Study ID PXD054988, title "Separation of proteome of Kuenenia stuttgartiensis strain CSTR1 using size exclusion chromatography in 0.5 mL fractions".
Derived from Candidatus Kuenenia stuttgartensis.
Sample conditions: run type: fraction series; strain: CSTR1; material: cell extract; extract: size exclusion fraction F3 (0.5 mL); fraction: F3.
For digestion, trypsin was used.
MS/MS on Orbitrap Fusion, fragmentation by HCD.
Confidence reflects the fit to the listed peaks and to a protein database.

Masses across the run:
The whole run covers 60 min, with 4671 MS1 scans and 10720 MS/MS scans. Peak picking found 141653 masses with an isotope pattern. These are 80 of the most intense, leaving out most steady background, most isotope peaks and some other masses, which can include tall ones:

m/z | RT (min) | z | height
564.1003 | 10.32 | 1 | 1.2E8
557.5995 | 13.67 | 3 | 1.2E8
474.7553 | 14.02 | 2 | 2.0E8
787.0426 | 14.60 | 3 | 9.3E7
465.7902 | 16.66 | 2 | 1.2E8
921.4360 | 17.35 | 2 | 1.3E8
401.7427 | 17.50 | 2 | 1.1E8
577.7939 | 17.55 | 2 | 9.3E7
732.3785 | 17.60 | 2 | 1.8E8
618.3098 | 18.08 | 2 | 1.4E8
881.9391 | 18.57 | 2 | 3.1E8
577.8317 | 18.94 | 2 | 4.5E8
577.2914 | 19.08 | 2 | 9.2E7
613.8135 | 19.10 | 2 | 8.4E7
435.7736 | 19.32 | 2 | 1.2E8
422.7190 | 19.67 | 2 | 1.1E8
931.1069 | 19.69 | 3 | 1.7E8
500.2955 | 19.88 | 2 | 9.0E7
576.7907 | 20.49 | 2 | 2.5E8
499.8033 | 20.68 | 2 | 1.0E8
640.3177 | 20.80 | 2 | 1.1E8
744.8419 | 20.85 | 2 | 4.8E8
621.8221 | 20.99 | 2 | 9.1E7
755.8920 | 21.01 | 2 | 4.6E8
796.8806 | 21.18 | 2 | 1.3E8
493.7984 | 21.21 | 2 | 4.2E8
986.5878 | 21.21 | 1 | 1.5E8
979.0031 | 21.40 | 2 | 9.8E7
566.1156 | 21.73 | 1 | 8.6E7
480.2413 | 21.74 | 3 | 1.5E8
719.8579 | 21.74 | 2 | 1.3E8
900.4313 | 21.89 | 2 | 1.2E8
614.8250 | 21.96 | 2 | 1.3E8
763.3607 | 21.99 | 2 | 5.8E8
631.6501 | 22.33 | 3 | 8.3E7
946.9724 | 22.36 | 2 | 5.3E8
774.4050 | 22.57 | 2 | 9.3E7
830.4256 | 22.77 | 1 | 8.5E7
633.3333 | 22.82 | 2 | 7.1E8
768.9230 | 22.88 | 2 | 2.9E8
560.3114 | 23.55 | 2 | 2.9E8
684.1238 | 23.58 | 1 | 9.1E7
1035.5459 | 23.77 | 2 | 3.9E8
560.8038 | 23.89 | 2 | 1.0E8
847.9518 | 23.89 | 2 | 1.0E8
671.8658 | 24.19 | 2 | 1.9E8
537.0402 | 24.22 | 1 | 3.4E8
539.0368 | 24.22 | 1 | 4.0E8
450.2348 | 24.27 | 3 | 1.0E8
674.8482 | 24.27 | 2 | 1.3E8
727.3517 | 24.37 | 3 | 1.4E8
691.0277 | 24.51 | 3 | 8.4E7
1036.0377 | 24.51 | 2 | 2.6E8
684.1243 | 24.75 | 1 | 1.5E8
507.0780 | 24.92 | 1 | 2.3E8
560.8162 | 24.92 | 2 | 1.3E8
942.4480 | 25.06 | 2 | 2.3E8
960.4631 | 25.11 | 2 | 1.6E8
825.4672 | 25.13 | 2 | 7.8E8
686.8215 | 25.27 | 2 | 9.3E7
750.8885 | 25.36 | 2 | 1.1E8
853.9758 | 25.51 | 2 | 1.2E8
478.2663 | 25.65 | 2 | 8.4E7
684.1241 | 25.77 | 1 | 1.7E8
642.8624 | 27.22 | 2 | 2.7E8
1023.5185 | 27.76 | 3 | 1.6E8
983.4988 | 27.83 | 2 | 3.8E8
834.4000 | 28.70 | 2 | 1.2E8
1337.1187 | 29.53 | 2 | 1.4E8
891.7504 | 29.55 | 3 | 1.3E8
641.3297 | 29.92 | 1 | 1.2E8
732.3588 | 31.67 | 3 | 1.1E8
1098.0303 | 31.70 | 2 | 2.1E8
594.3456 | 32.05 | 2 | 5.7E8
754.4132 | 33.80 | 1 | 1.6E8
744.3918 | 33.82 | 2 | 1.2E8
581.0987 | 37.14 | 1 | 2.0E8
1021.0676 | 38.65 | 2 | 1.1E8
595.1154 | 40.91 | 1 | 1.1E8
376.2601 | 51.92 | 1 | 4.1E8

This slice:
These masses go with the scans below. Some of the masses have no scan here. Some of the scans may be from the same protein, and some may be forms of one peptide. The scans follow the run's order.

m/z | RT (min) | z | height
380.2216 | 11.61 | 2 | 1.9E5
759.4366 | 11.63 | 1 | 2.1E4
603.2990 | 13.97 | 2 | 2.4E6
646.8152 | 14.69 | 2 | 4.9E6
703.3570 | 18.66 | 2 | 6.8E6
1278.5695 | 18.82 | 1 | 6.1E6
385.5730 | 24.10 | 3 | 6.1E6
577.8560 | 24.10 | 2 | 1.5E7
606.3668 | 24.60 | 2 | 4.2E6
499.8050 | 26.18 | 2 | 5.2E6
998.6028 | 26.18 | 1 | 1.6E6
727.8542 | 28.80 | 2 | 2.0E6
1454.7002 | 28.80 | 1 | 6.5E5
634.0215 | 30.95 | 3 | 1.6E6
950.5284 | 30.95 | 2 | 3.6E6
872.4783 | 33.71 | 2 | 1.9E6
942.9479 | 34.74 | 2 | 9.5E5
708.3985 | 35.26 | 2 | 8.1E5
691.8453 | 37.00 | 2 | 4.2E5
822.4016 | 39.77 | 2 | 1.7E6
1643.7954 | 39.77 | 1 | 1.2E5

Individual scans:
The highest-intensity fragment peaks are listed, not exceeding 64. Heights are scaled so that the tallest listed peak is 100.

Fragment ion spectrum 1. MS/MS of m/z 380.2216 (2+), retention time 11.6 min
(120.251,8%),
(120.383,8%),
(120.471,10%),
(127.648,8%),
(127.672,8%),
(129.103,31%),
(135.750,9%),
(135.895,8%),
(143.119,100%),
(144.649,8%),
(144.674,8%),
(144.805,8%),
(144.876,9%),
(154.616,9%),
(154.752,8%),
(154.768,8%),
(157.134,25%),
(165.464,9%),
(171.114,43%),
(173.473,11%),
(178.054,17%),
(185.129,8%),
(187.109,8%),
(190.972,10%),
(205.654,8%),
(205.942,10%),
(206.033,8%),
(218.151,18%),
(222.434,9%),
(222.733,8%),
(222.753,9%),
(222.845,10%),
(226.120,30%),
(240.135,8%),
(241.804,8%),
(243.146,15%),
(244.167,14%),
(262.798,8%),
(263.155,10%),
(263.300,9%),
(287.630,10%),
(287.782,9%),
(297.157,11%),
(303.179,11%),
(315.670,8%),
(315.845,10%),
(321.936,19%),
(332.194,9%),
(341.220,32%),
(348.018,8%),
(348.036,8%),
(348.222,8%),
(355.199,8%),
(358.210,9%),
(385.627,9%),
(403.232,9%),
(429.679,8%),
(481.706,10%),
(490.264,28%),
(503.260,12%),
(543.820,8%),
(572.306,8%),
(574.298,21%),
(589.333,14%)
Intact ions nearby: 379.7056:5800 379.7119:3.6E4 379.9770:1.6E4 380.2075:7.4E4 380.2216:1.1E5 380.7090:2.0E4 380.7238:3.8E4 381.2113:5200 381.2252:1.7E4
Peaks accounted for: y_2 = 218.15, y_3 = 332.19, y_4 = 403.23, y_5 = 490.26, y_6 = 589.33, b_2 = 171.11, y_6-NH3 = 572.31, a_2 = 143.12
Peptide call: AVVSANKA
Confidence: good
Other contenders: n/a
Source protein: Multifunctional fusion protein (secF, A0A6G7GKN5, Kuenenia stuttgartiensis)

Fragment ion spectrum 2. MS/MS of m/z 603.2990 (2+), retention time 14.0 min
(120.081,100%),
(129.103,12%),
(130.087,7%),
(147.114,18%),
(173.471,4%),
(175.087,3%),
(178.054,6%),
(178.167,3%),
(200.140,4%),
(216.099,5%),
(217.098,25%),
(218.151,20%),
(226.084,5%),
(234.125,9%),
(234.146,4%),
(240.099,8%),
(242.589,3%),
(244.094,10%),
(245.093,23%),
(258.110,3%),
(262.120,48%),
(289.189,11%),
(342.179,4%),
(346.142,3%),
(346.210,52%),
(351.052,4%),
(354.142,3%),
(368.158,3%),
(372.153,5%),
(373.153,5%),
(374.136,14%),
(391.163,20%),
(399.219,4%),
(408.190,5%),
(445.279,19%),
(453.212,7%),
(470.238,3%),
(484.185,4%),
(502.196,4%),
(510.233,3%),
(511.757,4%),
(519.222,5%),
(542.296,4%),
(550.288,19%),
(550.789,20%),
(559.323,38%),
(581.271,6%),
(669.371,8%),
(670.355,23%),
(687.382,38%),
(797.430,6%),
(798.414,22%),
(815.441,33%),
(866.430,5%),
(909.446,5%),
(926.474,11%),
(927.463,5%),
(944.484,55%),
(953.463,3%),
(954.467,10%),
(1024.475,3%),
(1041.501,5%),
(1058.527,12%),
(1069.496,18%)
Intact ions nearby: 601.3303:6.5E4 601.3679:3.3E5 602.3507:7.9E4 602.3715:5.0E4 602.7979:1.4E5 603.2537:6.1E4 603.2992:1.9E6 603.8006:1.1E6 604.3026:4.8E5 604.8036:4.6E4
Peaks accounted for: y_1 = 147.11, y_2 = 218.15, y_3 = 289.19, y_4 = 346.21, y_5 = 445.28, y_6 = 559.32, y_7 = 687.38, y_8 = 815.44, y_9 = 944.48, y_10 = 1058.53, b_2 = 262.12, b_3 = 391.16, b_4 = 519.22, y_1-H2O = 129.10, y_1-NH3 = 130.09, y_2-H2O = 200.14, y_6-NH3 = 542.30, y_7-NH3 = 670.36, y_8-NH3 = 798.41, y_9-H2O = 926.47, y_9-NH3 = 927.46, y_10-NH3 = 1041.50, b_2-NH3 = 245.09, b_3-H2O = 373.15, b_3-NH3 = 374.14, b_4-NH3 = 502.20, a_2 = 234.13, NE-CO internal = 216.10, NE-H2O internal = 226.08, EQ-H2O internal = 240.10, NE internal = 244.09, EQ internal = 258.11, QNV internal = 342.18, NEQ-H2O internal = 354.14, NEQ internal = 372.15, QQNV internal = 470.24, imm F = 120.08
Peptide call: FNEQQNVGAAK
Confidence: firm
Other contenders: n/a
Source protein: Multifunctional fusion protein (secF, A0A6G7GKN5, Kuenenia stuttgartiensis)

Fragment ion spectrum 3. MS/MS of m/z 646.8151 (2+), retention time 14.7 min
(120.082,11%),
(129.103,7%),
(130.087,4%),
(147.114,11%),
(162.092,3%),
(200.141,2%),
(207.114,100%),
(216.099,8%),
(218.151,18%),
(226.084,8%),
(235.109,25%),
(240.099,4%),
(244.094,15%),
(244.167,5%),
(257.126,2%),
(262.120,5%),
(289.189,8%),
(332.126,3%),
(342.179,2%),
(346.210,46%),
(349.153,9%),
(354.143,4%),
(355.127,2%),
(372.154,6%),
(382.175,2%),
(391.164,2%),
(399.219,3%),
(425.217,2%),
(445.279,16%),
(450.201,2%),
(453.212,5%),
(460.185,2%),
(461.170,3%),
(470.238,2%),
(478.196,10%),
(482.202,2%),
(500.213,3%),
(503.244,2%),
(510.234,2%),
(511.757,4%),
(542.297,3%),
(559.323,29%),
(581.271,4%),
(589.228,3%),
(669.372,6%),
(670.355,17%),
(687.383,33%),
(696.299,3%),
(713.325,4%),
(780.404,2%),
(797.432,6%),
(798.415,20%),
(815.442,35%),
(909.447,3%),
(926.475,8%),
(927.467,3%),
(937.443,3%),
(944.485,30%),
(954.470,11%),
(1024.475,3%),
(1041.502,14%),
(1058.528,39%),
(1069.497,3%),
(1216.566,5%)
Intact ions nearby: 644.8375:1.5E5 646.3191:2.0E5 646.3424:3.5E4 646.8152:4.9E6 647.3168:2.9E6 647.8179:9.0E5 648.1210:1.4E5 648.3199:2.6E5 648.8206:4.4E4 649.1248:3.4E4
Relative to scan 2, this peptide measures about 87.03 Da heavier. Recurring here: that scan's y_3, y_4, y_5, y_6, y_7, y_8, y_9 and y_10. Shifted by that mass: scan 2's b_2 to 349.15 (b_3 here), b_3 to 478.20 (b_4 here).
Peaks accounted for: y_1 = 147.11, y_2 = 218.15, y_3 = 289.19, y_4 = 346.21, y_5 = 445.28, y_6 = 559.32, y_7 = 687.38, y_8 = 815.44, y_9 = 944.49, y_10 = 1058.53, b_2 = 235.11, b_3 = 349.15, b_4 = 478.20, y_1-H2O = 129.10, y_1-NH3 = 130.09, y_2-H2O = 200.14, y_6-NH3 = 542.30, y_7-NH3 = 670.36, y_8-NH3 = 798.42, y_9-H2O = 926.48, y_9-NH3 = 927.47, y_10-NH3 = 1041.50, b_3-NH3 = 332.13, b_4-H2O = 460.19, b_4-NH3 = 461.17, b_5-NH3 = 589.23, a_2 = 207.11, a_4 = 450.20, NE-CO internal = 216.10, NE-H2O internal = 226.08, NE internal = 244.09, QQ internal = 257.13, FN internal = 262.12, QNV internal = 342.18, NEQ-H2O internal = 354.14, NEQ internal = 372.15, FNE internal = 391.16, QQNV internal = 470.24, NEQQ internal = 500.21, imm F = 120.08
Peptide call: SFNEQQNVGAAK
Confidence: firm
Other contenders: n/a
Source protein: Multifunctional fusion protein (secF, A0A6G7GKN5, Kuenenia stuttgartiensis)

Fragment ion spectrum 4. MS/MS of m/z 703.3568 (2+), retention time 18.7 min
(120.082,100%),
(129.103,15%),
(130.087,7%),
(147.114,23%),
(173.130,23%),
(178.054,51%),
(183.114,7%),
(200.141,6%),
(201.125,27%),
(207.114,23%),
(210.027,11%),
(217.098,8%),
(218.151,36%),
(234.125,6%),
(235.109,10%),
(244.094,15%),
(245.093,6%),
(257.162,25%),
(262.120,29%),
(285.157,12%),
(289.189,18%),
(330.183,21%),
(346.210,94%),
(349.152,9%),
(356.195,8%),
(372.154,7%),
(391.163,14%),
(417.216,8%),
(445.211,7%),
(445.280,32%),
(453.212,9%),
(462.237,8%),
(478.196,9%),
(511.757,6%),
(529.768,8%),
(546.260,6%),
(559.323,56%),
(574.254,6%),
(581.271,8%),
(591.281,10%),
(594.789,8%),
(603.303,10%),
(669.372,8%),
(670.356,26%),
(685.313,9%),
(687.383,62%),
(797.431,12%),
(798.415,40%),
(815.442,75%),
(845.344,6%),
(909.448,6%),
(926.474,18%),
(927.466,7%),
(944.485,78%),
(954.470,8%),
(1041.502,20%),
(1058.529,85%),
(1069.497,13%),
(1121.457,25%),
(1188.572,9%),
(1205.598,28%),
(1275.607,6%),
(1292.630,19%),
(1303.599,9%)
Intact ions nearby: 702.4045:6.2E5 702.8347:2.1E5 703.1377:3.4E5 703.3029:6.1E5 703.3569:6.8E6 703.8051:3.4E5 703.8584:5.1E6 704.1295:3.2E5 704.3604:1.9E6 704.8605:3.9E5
Compared with scan 3, this peptide measures about 113.08 Da heavier. Shared peaks include scan 3's y_3, y_4, y_5, y_6, y_7, y_8, y_9 and y_10. Moved by the same mass: that scan's b_3 to 462.24 (b_4 here), b_4 to 591.28 (b_5 here).
Peaks accounted for: y_1 = 147.11, y_2 = 218.15, y_3 = 289.19, y_4 = 346.21, y_5 = 445.28, y_6 = 559.32, y_7 = 687.38, y_8 = 815.44, y_9 = 944.49, y_10 = 1058.53, y_10^2 = 529.77, y_11 = 1205.60, y_11^2 = 603.30, y_12 = 1292.63, b_2 = 201.13, b_4 = 462.24, b_5 = 591.28, b_11 = 1188.57, y_1-H2O = 129.10, y_1-NH3 = 130.09, y_2-H2O = 200.14, y_7-NH3 = 670.36, y_8-NH3 = 798.42, y_9-H2O = 926.47, y_9-NH3 = 927.47, y_10-NH3 = 1041.50, y_11-NH3^2 = 594.79, y_12-NH3 = 1275.61, b_2-H2O = 183.11, b_3-H2O = 330.18, b_4-NH3 = 445.21, b_5-NH3 = 574.25, a_2 = 173.13, SF-CO internal = 207.11, SF-H2O internal = 217.10, FN-CO internal = 234.13, SF internal = 235.11, NE internal = 244.09, FN internal = 262.12, SFN internal = 349.15, NEQ internal = 372.15, FNE internal = 391.16, SFNE internal = 478.20, imm F = 120.08
Peptide call: LSFNEQQNVGAAK
Confidence: firm
Other contenders: n/a
Source protein: Multifunctional fusion protein (secF, A0A6G7GKN5, Kuenenia stuttgartiensis)

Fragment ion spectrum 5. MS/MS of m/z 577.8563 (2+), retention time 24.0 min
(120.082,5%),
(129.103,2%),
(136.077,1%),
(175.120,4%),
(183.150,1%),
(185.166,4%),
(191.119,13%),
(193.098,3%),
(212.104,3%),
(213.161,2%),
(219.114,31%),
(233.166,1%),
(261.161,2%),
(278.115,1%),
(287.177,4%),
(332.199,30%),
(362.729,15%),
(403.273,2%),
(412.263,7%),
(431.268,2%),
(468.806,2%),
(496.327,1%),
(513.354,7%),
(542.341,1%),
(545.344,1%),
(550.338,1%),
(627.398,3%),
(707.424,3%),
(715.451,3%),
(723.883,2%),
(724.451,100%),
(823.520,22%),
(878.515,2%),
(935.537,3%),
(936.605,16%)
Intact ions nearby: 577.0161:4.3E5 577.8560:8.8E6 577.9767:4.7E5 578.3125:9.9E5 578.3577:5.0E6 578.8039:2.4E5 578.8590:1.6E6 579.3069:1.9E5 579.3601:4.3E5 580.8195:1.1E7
Peaks accounted for: y_1 = 175.12, y_4 = 513.35, y_5 = 627.40, y_6 = 724.45, y_6^2 = 362.73, y_7 = 823.52, y_7^2 = 412.26, y_8 = 936.61, y_8^2 = 468.81, y_9^2 = 542.34, b_2 = 219.11, b_3 = 332.20, b_4 = 431.27, y_4-NH3 = 496.33, y_6-NH3 = 707.42, a_2 = 191.12, a_4 = 403.27, IV-CO internal = 185.17, PN internal = 212.10, IV internal = 213.16, FI-CO internal = 233.17, FI internal = 261.16, PNPLK internal = 550.34, imm F = 120.08
Peptide call: AFIVPNPLKR
Confidence: firm
Other contenders: n/a
Source protein: Multifunctional fusion protein (secF, A0A6G7GKN5, Kuenenia stuttgartiensis)

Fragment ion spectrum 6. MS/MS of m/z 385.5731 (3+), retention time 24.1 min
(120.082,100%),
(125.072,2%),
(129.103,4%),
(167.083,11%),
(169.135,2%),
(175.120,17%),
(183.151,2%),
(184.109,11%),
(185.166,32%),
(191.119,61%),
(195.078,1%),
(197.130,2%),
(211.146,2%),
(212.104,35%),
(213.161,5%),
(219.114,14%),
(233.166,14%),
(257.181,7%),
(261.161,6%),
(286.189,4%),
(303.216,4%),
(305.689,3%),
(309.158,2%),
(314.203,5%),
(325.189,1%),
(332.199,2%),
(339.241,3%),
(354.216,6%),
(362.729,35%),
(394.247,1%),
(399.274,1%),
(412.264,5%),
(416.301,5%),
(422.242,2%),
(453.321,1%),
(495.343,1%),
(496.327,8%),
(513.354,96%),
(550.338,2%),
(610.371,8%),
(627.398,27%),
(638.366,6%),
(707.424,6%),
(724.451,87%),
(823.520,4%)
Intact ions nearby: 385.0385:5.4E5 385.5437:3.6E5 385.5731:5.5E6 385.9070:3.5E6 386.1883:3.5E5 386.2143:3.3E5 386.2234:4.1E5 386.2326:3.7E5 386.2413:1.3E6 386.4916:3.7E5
Same neutral mass as scan 5, in a different charge state and at about the same time. Shared peaks include scan 5's b_3, y_1, y_4, y_5, y_6, y_6^2, y_7 and y_7^2.
Peaks accounted for: y_1 = 175.12, y_2 = 303.22, y_3 = 416.30, y_4 = 513.35, y_4^2 = 257.18, y_5 = 627.40, y_5^2 = 314.20, y_6 = 724.45, y_6^2 = 362.73, y_7 = 823.52, y_7^2 = 412.26, b_2 = 219.11, b_3 = 332.20, y_2-NH3 = 286.19, y_3-NH3 = 399.27, y_4-H2O = 495.34, y_4-NH3 = 496.33, y_5-NH3 = 610.37, y_5-NH3^2 = 305.69, y_6-NH3 = 707.42, y_6-NH3^2 = 354.22, a_2 = 191.12, VP-CO internal = 169.14, PL-CO internal = 183.15, PN-CO internal = 184.11, IV-CO internal = 185.17, VP internal = 197.13, PL internal = 211.15, PN internal = 212.10, IV internal = 213.16, FI-CO internal = 233.17, FI internal = 261.16, PNP internal = 309.16, NPL internal = 325.19, PLK internal = 339.24, PNPL internal = 422.24, PNPLK internal = 550.34, imm F = 120.08
Peptide call: AFIVPNPLKR
Confidence: firm
Other contenders: n/a
Source protein: Multifunctional fusion protein (secF, A0A6G7GKN5, Kuenenia stuttgartiensis)

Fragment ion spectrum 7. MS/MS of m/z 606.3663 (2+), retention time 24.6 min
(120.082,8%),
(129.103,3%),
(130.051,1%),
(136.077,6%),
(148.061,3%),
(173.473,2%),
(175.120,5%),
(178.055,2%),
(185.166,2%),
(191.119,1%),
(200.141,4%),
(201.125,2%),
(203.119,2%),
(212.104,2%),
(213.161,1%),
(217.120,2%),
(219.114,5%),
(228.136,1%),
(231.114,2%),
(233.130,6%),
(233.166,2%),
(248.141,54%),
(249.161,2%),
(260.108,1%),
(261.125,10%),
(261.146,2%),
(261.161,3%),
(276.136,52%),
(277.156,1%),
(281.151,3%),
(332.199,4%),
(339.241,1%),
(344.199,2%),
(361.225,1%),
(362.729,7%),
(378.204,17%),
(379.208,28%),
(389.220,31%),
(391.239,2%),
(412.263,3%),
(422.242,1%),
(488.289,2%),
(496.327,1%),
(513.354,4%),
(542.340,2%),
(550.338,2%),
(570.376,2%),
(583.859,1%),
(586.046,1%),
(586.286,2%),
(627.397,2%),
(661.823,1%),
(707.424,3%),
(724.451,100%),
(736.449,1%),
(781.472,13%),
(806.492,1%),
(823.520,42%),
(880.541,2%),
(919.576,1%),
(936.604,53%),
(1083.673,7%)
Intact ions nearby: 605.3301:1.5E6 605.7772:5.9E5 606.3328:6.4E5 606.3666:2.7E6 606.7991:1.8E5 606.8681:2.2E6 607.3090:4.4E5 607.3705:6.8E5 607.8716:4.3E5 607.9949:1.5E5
Against scan 5, the neutral mass is about 57.02 Da heavier. The peaks in common include scan 5's y_4, y_5, y_6, y_6^2, y_7, y_7^2, y_8 and y_9^2. Shifted by that mass: scan 5's b_2 to 276.14, b_3 to 389.22, b_4 to 488.29.
Peaks accounted for: y_1 = 175.12, y_4 = 513.35, y_5 = 627.40, y_6 = 724.45, y_6^2 = 362.73, y_7 = 823.52, y_7^2 = 412.26, y_8 = 936.60, y_9 = 1083.67, y_9^2 = 542.34, b_2 = 276.14, b_3 = 389.22, b_4 = 488.29, y_4-NH3 = 496.33, y_6-NH3 = 707.42, y_7-NH3 = 806.49, y_8-NH3 = 919.58, a_2 = 248.14, a_3 = 361.23, IV-CO internal = 185.17, PN internal = 212.10, IV internal = 213.16, FI-CO internal = 233.17, FI internal = 261.16, PLK internal = 339.24, PNPL internal = 422.24, PNPLK internal = 550.34, imm F = 120.08
Peptide call: (+57.02)-AFIVPNPLKR
Confidence: fair
Other contenders: n/a
Source protein: Multifunctional fusion protein (secF, A0A6G7GKN5, Kuenenia stuttgartiensis), if the peptide is right

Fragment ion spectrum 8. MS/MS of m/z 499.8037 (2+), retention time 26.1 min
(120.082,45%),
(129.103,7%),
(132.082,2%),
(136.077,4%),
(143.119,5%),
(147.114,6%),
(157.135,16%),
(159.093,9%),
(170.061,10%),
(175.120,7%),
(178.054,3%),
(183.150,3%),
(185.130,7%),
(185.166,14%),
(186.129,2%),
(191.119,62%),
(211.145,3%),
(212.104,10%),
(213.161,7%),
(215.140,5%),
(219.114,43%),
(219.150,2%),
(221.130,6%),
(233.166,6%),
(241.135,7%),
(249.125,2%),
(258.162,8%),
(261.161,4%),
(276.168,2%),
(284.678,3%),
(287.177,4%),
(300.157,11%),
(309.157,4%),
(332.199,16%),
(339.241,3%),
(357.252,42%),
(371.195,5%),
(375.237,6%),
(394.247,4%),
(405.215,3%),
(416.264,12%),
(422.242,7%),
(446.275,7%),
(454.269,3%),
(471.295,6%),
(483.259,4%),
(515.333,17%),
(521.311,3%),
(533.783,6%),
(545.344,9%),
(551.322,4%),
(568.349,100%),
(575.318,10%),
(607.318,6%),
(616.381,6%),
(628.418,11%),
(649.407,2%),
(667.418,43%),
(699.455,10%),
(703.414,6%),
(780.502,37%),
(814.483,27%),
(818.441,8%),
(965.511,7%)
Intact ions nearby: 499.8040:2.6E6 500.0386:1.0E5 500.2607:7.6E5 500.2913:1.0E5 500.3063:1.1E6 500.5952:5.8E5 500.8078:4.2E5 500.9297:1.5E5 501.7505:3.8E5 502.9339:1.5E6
Relative to scan 6, the neutral mass is about 156.10 Da lighter. Recurring here: scan 6's b_2 and b_3. Moved by the same mass, divided by the ion's charge: scan 6's y_2 to 147.11 (y_1 here), y_4 to 357.25 (y_3 here), y_5 to 471.30 (y_4 here), y_6 to 568.35 (y_5 here), y_6^2 to 284.68 (y_5^2 here).
Peaks accounted for: y_1 = 147.11, y_3 = 357.25, y_4 = 471.30, y_5 = 568.35, y_5^2 = 284.68, y_6 = 667.42, y_7 = 780.50, b_2 = 219.11, b_3 = 332.20, y_1-H2O = 129.10, y_3-H2O = 339.24, y_4-NH3 = 454.27, y_5-NH3 = 551.32, y_5-NH3^2 = 276.17, a_2 = 191.12, PL-CO internal = 183.15, IV-CO internal = 185.17, PL internal = 211.15, PN internal = 212.10, IV internal = 213.16, FI-CO internal = 233.17, FI internal = 261.16, PNP internal = 309.16, PNPL internal = 422.24, imm F = 120.08
Peptide call: AFIVPNPLK
Confidence: firm
Other contenders: n/a
Source protein: Multifunctional fusion protein (secF, A0A6G7GKN5, Kuenenia stuttgartiensis)

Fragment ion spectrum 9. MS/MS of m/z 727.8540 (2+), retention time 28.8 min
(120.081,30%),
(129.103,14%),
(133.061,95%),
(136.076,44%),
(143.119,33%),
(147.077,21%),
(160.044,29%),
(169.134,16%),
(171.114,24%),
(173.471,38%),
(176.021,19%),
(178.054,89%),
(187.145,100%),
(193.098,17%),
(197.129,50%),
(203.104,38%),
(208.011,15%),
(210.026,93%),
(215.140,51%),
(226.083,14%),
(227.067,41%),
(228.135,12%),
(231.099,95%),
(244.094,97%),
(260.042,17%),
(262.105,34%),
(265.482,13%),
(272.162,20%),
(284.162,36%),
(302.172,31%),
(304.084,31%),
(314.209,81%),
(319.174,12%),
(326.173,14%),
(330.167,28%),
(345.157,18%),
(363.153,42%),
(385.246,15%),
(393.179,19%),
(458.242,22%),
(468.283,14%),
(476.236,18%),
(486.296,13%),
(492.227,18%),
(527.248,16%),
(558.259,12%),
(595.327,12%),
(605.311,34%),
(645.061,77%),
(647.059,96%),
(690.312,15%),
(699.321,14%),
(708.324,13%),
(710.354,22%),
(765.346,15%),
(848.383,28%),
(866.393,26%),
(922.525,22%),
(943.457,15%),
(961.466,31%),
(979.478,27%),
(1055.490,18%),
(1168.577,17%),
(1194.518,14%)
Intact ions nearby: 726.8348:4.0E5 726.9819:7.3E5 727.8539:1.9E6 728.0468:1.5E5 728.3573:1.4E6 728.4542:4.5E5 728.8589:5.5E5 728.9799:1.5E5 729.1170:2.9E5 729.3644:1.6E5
Peaks accounted for: y_1 = 133.06, y_2 = 262.11, y_3 = 363.15, y_4 = 476.24, b_2 = 215.14, b_3 = 330.17, b_7 = 708.32, b_9 = 866.39, b_10 = 979.48, y_2-H2O = 244.09, b_2-H2O = 197.13, b_6-H2O = 527.25, b_7-H2O = 690.31, b_9-H2O = 848.38, b_10-H2O = 961.47, a_2 = 187.15, a_3 = 302.17, TGL internal = 272.16, TGLL internal = 385.25, AGYT internal = 393.18, imm Y = 136.08
Peptide call: TLDSAGYTGLLTEN
Confidence: firm
Other contenders: n/a
Source protein: Multifunctional fusion protein (secF, A0A6G7GKN5, Kuenenia stuttgartiensis)

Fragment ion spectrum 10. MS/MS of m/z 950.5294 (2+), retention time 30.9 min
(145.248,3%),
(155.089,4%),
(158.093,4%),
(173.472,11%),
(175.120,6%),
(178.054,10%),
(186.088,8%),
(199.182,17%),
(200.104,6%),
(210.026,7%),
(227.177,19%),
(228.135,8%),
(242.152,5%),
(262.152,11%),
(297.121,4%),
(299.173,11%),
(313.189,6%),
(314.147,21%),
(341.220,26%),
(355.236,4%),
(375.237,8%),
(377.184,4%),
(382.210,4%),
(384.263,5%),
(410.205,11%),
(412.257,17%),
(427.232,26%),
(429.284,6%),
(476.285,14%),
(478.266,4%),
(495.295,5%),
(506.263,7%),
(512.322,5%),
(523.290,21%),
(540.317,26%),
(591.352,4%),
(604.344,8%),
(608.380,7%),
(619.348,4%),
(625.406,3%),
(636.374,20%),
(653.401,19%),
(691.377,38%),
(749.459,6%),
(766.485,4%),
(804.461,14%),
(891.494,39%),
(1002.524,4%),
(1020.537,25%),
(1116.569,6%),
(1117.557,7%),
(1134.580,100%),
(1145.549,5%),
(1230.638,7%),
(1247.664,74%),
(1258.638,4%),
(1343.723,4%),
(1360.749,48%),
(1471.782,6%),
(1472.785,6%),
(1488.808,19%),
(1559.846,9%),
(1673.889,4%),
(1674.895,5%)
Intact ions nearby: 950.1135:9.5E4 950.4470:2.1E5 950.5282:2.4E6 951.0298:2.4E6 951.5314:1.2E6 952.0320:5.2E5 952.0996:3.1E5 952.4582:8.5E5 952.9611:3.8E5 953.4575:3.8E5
Peaks accounted for: y_1 = 175.12, y_2 = 262.15, y_3 = 375.24, y_4 = 476.29, y_5 = 604.34, y_6 = 691.38, y_7 = 804.46, y_8 = 891.49, y_9 = 1020.54, y_10 = 1134.58, y_11 = 1247.66, y_12 = 1360.75, y_13 = 1488.81, y_14 = 1559.85, y_15 = 1673.89, b_2 = 227.18, b_3 = 341.22, b_4 = 412.26, b_5 = 540.32, b_6 = 653.40, b_7 = 766.49, y_1-NH3 = 158.09, y_9-H2O = 1002.52, y_10-H2O = 1116.57, y_10-NH3 = 1117.56, y_11-NH3 = 1230.64, y_12-NH3 = 1343.72, y_13-NH3 = 1471.78, b_5-NH3 = 523.29, b_6-NH3 = 636.37, b_7-NH3 = 749.46, a_2 = 199.18, a_4 = 384.26, a_5 = 512.32, a_6 = 625.41, NA internal = 186.09, AQ internal = 200.10, LN internal = 228.14, QL internal = 242.15, LNA internal = 299.17, AQL internal = 313.19, NAQ internal = 314.15, QLI internal = 355.24, LNAQ internal = 427.23, y_13-NH3 M+1 = 1472.79, y_15 M+1 = 1674.90
Peptide call: ILNAQLINESISQTLSR
Confidence: firm
Other contenders: n/a
Source protein: Multifunctional fusion protein (secF, A0A6G7GKN5, Kuenenia stuttgartiensis)

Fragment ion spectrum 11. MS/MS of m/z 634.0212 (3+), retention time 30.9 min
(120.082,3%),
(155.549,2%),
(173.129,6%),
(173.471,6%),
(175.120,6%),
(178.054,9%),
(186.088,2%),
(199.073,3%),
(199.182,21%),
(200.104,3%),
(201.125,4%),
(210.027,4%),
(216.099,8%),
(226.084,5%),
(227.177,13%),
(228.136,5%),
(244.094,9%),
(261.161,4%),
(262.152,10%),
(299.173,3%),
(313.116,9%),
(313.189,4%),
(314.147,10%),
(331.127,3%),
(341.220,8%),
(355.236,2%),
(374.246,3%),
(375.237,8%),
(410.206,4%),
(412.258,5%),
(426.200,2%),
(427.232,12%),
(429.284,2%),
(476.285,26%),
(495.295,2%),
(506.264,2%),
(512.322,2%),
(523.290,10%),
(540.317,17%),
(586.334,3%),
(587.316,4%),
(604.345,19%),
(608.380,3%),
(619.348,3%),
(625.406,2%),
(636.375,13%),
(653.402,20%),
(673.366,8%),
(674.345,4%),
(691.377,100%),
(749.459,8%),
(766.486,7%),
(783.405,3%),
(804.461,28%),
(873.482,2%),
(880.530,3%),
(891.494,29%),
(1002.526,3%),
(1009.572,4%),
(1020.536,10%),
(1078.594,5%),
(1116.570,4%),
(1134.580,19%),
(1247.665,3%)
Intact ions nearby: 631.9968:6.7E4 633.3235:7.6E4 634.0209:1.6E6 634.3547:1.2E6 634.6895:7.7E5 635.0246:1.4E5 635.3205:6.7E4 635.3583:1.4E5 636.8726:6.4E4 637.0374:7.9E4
Same neutral mass as scan 10, in a different charge state and at about the same time. The peaks in common include that scan's y_4, y_5, y_6, y_7, y_8, y_9, y_10 and y_11.
Peaks accounted for: y_1 = 175.12, y_2 = 262.15, y_3 = 375.24, y_4 = 476.29, y_5 = 604.35, y_6 = 691.38, y_7 = 804.46, y_8 = 891.49, y_9 = 1020.54, y_10 = 1134.58, y_11 = 1247.67, b_2 = 227.18, b_3 = 341.22, b_4 = 412.26, b_5 = 540.32, b_6 = 653.40, b_7 = 766.49, b_8 = 880.53, b_9 = 1009.57, y_5-H2O = 586.33, y_5-NH3 = 587.32, y_6-H2O = 673.37, y_6-NH3 = 674.35, y_8-H2O = 873.48, y_9-H2O = 1002.53, y_10-H2O = 1116.57, b_5-NH3 = 523.29, b_6-NH3 = 636.38, b_7-NH3 = 749.46, b_10-H2O = 1078.59, a_2 = 199.18, a_5 = 512.32, a_6 = 625.41, SI-CO internal = 173.13, NA internal = 186.09, AQ internal = 200.10, SI internal = 201.13, SQ internal = 216.10, NE-H2O internal = 226.08, LN internal = 228.14, NE internal = 244.09, LNA internal = 299.17, NES-H2O internal = 313.12, AQL internal = 313.19, NAQ internal = 314.15, NES internal = 331.13, QLI internal = 355.24, LNAQ internal = 427.23
Peptide call: ILNAQLINESISQTLSR
Confidence: firm
Other contenders: n/a
Source protein: Multifunctional fusion protein (secF, A0A6G7GKN5, Kuenenia stuttgartiensis)

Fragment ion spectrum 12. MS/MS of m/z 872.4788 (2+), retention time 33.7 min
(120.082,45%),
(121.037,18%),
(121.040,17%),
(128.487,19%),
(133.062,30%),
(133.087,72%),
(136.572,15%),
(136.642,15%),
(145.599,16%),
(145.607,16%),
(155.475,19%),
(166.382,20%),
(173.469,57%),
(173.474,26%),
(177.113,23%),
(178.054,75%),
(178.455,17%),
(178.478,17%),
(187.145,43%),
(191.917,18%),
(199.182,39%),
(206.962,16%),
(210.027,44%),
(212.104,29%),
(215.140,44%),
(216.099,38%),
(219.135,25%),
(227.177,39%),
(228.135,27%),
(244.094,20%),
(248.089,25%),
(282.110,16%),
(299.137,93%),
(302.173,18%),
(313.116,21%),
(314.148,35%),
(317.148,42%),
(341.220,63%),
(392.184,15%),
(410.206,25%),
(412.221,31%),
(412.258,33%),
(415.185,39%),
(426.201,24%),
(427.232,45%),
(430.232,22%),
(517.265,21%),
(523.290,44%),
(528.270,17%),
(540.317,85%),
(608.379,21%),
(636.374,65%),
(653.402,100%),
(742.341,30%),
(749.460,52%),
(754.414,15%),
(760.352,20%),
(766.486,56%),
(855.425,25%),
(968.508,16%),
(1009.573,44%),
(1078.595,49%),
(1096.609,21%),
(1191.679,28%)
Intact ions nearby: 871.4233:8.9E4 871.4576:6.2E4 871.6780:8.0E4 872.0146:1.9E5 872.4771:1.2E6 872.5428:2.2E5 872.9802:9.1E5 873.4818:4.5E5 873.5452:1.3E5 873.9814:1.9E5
Compared with scan 11, this peptide measures about 156.10 Da lighter. Shared peaks include scan 11's b_2, b_3, b_4, b_5, b_6, b_7 and b_9. Shifted by that mass: scan 11's y_3 to 219.14 (y_2 here).
Peaks accounted for: y_2 = 219.14, b_2 = 227.18, b_3 = 341.22, b_4 = 412.26, b_5 = 540.32, b_6 = 653.40, b_7 = 766.49, b_9 = 1009.57, b_10 = 1096.61, y_3-H2O = 302.17, y_4-H2O = 430.23, y_5-H2O = 517.27, b_5-NH3 = 523.29, b_6-NH3 = 636.37, b_7-NH3 = 749.46, b_10-H2O = 1078.60, b_11-H2O = 1191.68, a_2 = 199.18, SQT-H2O internal = 299.14, NAQ internal = 314.15, SQT internal = 317.15, LNAQ internal = 427.23
Peptide call: ILNAQLINESISQTLS
Confidence: firm
Other contenders: n/a
Source protein: Multifunctional fusion protein (secF, A0A6G7GKN5, Kuenenia stuttgartiensis)

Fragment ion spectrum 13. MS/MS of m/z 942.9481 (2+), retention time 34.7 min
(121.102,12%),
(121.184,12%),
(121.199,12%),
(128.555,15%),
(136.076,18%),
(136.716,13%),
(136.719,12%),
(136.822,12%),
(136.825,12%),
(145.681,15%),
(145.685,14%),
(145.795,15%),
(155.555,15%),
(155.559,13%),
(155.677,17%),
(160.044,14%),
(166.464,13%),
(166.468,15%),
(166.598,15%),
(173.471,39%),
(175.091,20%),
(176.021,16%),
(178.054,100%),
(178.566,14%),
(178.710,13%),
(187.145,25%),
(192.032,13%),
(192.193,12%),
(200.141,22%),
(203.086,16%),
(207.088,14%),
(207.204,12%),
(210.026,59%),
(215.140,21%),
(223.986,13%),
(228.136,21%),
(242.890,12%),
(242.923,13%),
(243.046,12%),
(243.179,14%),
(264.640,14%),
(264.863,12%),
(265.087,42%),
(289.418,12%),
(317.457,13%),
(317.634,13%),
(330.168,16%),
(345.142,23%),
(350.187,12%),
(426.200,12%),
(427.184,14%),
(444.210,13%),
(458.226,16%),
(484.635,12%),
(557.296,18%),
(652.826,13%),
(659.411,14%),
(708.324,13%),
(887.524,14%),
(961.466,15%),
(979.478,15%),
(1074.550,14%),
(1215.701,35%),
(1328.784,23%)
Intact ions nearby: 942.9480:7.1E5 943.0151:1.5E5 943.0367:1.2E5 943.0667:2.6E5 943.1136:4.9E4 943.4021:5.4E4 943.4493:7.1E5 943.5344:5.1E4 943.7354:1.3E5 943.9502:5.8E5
Compared with scan 9, the neutral mass is about 430.19 Da heavier. The peaks in common include scan 9's b_2, b_3, b_7 and b_10.
Peaks accounted for: y_2 = 265.09, b_2 = 215.14, b_3 = 330.17, b_7 = 708.32, b_10 = 979.48, b_10-H2O = 961.47, b_11-H2O = 1074.55, a_2 = 187.15, imm Y = 136.08
Peptide call: TLDSAGYTGLLTENLAMD
Confidence: fair
Other contenders: n/a
Source protein: Multifunctional fusion protein (secF, A0A6G7GKN5, Kuenenia stuttgartiensis), if the peptide is right

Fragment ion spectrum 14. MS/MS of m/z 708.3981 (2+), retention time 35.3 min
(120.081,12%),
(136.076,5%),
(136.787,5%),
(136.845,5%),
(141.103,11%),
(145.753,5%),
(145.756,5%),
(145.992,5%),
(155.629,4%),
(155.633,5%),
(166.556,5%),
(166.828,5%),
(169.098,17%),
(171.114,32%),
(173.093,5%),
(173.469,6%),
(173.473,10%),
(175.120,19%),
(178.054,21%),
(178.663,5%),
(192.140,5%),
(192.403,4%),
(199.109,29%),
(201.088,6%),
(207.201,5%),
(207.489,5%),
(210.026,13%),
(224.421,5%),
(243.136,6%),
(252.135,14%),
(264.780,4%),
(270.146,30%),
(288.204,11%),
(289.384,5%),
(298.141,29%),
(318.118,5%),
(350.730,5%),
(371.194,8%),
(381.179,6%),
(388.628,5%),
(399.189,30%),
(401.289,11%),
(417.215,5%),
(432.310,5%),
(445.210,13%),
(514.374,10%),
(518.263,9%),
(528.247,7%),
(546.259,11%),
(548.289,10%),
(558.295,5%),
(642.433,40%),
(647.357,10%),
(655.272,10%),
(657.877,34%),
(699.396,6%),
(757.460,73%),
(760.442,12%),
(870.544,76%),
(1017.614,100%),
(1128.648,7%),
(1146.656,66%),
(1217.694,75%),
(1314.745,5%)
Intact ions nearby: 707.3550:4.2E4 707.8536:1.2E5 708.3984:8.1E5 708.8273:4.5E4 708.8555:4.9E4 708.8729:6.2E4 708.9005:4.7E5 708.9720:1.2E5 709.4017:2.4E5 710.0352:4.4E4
Peaks accounted for: y_1 = 175.12, y_2 = 288.20, y_3 = 401.29, y_4 = 514.37, y_5 = 642.43, y_6 = 757.46, y_7 = 870.54, y_8 = 1017.61, y_9 = 1146.66, y_10 = 1217.69, y_11 = 1314.75, y_11^2 = 657.88, b_2 = 199.11, b_3 = 270.15, b_4 = 399.19, b_5 = 546.26, y_9-H2O = 1128.65, b_3-H2O = 252.14, b_4-H2O = 381.18, b_5-H2O = 528.25, a_2 = 171.11, a_4 = 371.19, a_5 = 518.26, parent-H2O^2 = 699.40, PA-CO internal = 141.10, PA internal = 169.10, AE-CO internal = 173.09, AE internal = 201.09, PAE internal = 298.14, PAEF internal = 445.21, PAEFI internal = 558.30, imm F = 120.08
Peptide call: TPAEFIDQLLLR
Confidence: firm
Other contenders: n/a
Source protein: DNA polymerase III subunit gamma/tau (dnaX, Q1Q394, Kuenenia stuttgartiensis)

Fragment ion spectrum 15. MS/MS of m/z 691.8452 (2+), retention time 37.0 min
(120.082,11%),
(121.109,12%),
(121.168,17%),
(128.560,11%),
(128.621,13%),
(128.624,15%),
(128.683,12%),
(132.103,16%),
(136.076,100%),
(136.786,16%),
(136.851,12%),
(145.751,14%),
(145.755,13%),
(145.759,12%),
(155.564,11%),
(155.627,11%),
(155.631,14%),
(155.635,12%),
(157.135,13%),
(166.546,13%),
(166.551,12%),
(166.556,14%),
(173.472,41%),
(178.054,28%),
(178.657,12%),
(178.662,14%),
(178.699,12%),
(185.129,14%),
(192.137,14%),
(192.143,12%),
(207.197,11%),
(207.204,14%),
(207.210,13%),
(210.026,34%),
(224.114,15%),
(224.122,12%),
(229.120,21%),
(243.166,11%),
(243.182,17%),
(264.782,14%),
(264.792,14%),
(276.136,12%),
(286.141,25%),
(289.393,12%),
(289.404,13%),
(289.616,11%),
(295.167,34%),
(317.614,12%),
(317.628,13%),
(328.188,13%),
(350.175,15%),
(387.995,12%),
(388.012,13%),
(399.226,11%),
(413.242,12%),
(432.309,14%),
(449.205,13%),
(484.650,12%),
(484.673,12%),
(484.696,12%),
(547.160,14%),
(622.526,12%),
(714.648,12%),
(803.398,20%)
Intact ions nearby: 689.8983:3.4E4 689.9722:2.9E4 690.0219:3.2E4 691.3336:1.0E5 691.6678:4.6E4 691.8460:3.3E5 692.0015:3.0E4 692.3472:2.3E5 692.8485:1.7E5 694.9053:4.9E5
Peaks accounted for: y_1 = 132.10, y_2 = 295.17, b_2 = 229.12, b_3 = 328.19, b_4 = 399.23, b_7 = 803.40, y_4-H2O = 449.21, DVA internal = 286.14, imm F = 120.08, imm Y = 136.08
Peptide call: IDVAFQEIGDYL
Confidence: firm
Other contenders: n/a
Source protein: Multifunctional fusion protein (secF, A0A6G7GKN5, Kuenenia stuttgartiensis)

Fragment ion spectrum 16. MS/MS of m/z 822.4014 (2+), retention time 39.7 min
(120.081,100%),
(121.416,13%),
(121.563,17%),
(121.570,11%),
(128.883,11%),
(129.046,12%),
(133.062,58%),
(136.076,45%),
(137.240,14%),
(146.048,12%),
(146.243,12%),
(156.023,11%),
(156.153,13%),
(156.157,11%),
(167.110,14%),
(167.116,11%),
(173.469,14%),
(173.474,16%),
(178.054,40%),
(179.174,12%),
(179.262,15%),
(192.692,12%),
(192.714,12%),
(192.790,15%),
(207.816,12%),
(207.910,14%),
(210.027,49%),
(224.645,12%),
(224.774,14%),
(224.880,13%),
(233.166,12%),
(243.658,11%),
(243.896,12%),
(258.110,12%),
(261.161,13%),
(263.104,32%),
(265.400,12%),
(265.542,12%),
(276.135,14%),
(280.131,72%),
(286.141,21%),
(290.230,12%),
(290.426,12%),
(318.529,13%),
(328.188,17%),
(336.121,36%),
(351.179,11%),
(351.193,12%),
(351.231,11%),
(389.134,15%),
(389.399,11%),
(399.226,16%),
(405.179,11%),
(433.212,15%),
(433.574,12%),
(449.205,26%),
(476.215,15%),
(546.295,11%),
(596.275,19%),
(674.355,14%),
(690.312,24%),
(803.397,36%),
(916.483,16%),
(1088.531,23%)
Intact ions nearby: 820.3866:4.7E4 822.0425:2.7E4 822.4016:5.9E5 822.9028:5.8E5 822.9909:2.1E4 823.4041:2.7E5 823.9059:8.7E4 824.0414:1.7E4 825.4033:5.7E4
Against scan 15, the neutral mass is about 261.11 Da heavier. Recurring here: scan 15's b_3, b_4 and b_7.
Peaks accounted for: y_1 = 133.06, y_2 = 280.13, b_3 = 328.19, b_4 = 399.23, b_5 = 546.30, b_6 = 674.36, b_7 = 803.40, b_8 = 916.48, b_10 = 1088.53, y_2-NH3 = 263.10, DVA internal = 286.14, GDY internal = 336.12, FQE internal = 405.18, DVAF internal = 433.21, IGDY internal = 449.21, AFQE internal = 476.22, imm F = 120.08, imm Y = 136.08
Peptide call: IDVAFQEIGDYLFN
Confidence: firm
Other contenders: n/a
Source protein: Multifunctional fusion protein (secF, A0A6G7GKN5, Kuenenia stuttgartiensis)

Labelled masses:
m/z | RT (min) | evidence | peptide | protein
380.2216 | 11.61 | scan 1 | AVVSANKA | secF
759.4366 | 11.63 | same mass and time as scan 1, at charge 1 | AVVSANKA | secF
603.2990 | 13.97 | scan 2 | FNEQQNVGAAK | secF
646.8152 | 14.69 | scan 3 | SFNEQQNVGAAK | secF
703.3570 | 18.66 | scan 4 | LSFNEQQNVGAAK | secF
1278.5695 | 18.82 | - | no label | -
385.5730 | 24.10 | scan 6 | AFIVPNPLKR | secF
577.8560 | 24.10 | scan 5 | AFIVPNPLKR | secF
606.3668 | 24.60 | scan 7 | (+57.02)-AFIVPNPLKR (uncertain) | secF, if the peptide is right
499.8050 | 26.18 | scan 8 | AFIVPNPLK | secF
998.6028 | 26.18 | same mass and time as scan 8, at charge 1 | AFIVPNPLK | secF
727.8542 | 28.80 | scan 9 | TLDSAGYTGLLTEN | secF
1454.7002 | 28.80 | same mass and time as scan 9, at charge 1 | TLDSAGYTGLLTEN | secF
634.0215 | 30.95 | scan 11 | ILNAQLINESISQTLSR | secF
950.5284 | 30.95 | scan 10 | ILNAQLINESISQTLSR | secF
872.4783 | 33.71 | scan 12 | ILNAQLINESISQTLS | secF
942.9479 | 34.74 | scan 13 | TLDSAGYTGLLTENLAMD (uncertain) | secF, if the peptide is right
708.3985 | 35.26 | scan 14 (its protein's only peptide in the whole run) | TPAEFIDQLLLR | dnaX (rests on one peptide)
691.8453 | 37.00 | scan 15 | IDVAFQEIGDYL | secF
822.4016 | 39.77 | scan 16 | IDVAFQEIGDYLFN | secF
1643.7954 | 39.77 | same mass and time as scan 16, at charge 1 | IDVAFQEIGDYLFN | secF

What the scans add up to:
- Scans 1, 2, 3, 4, 5, 6, 8, 9, 10, 11, 12, 15 and 16: 11 peptides of Multifunctional fusion protein (secF, A0A6G7GKN5, Kuenenia stuttgartiensis). These scans cover residues 879-892, 907-920, 932-944, 950-959, 1066-1082 and 1151-1158 of its 1158 residues. Scans 7 and 13 may belong here too.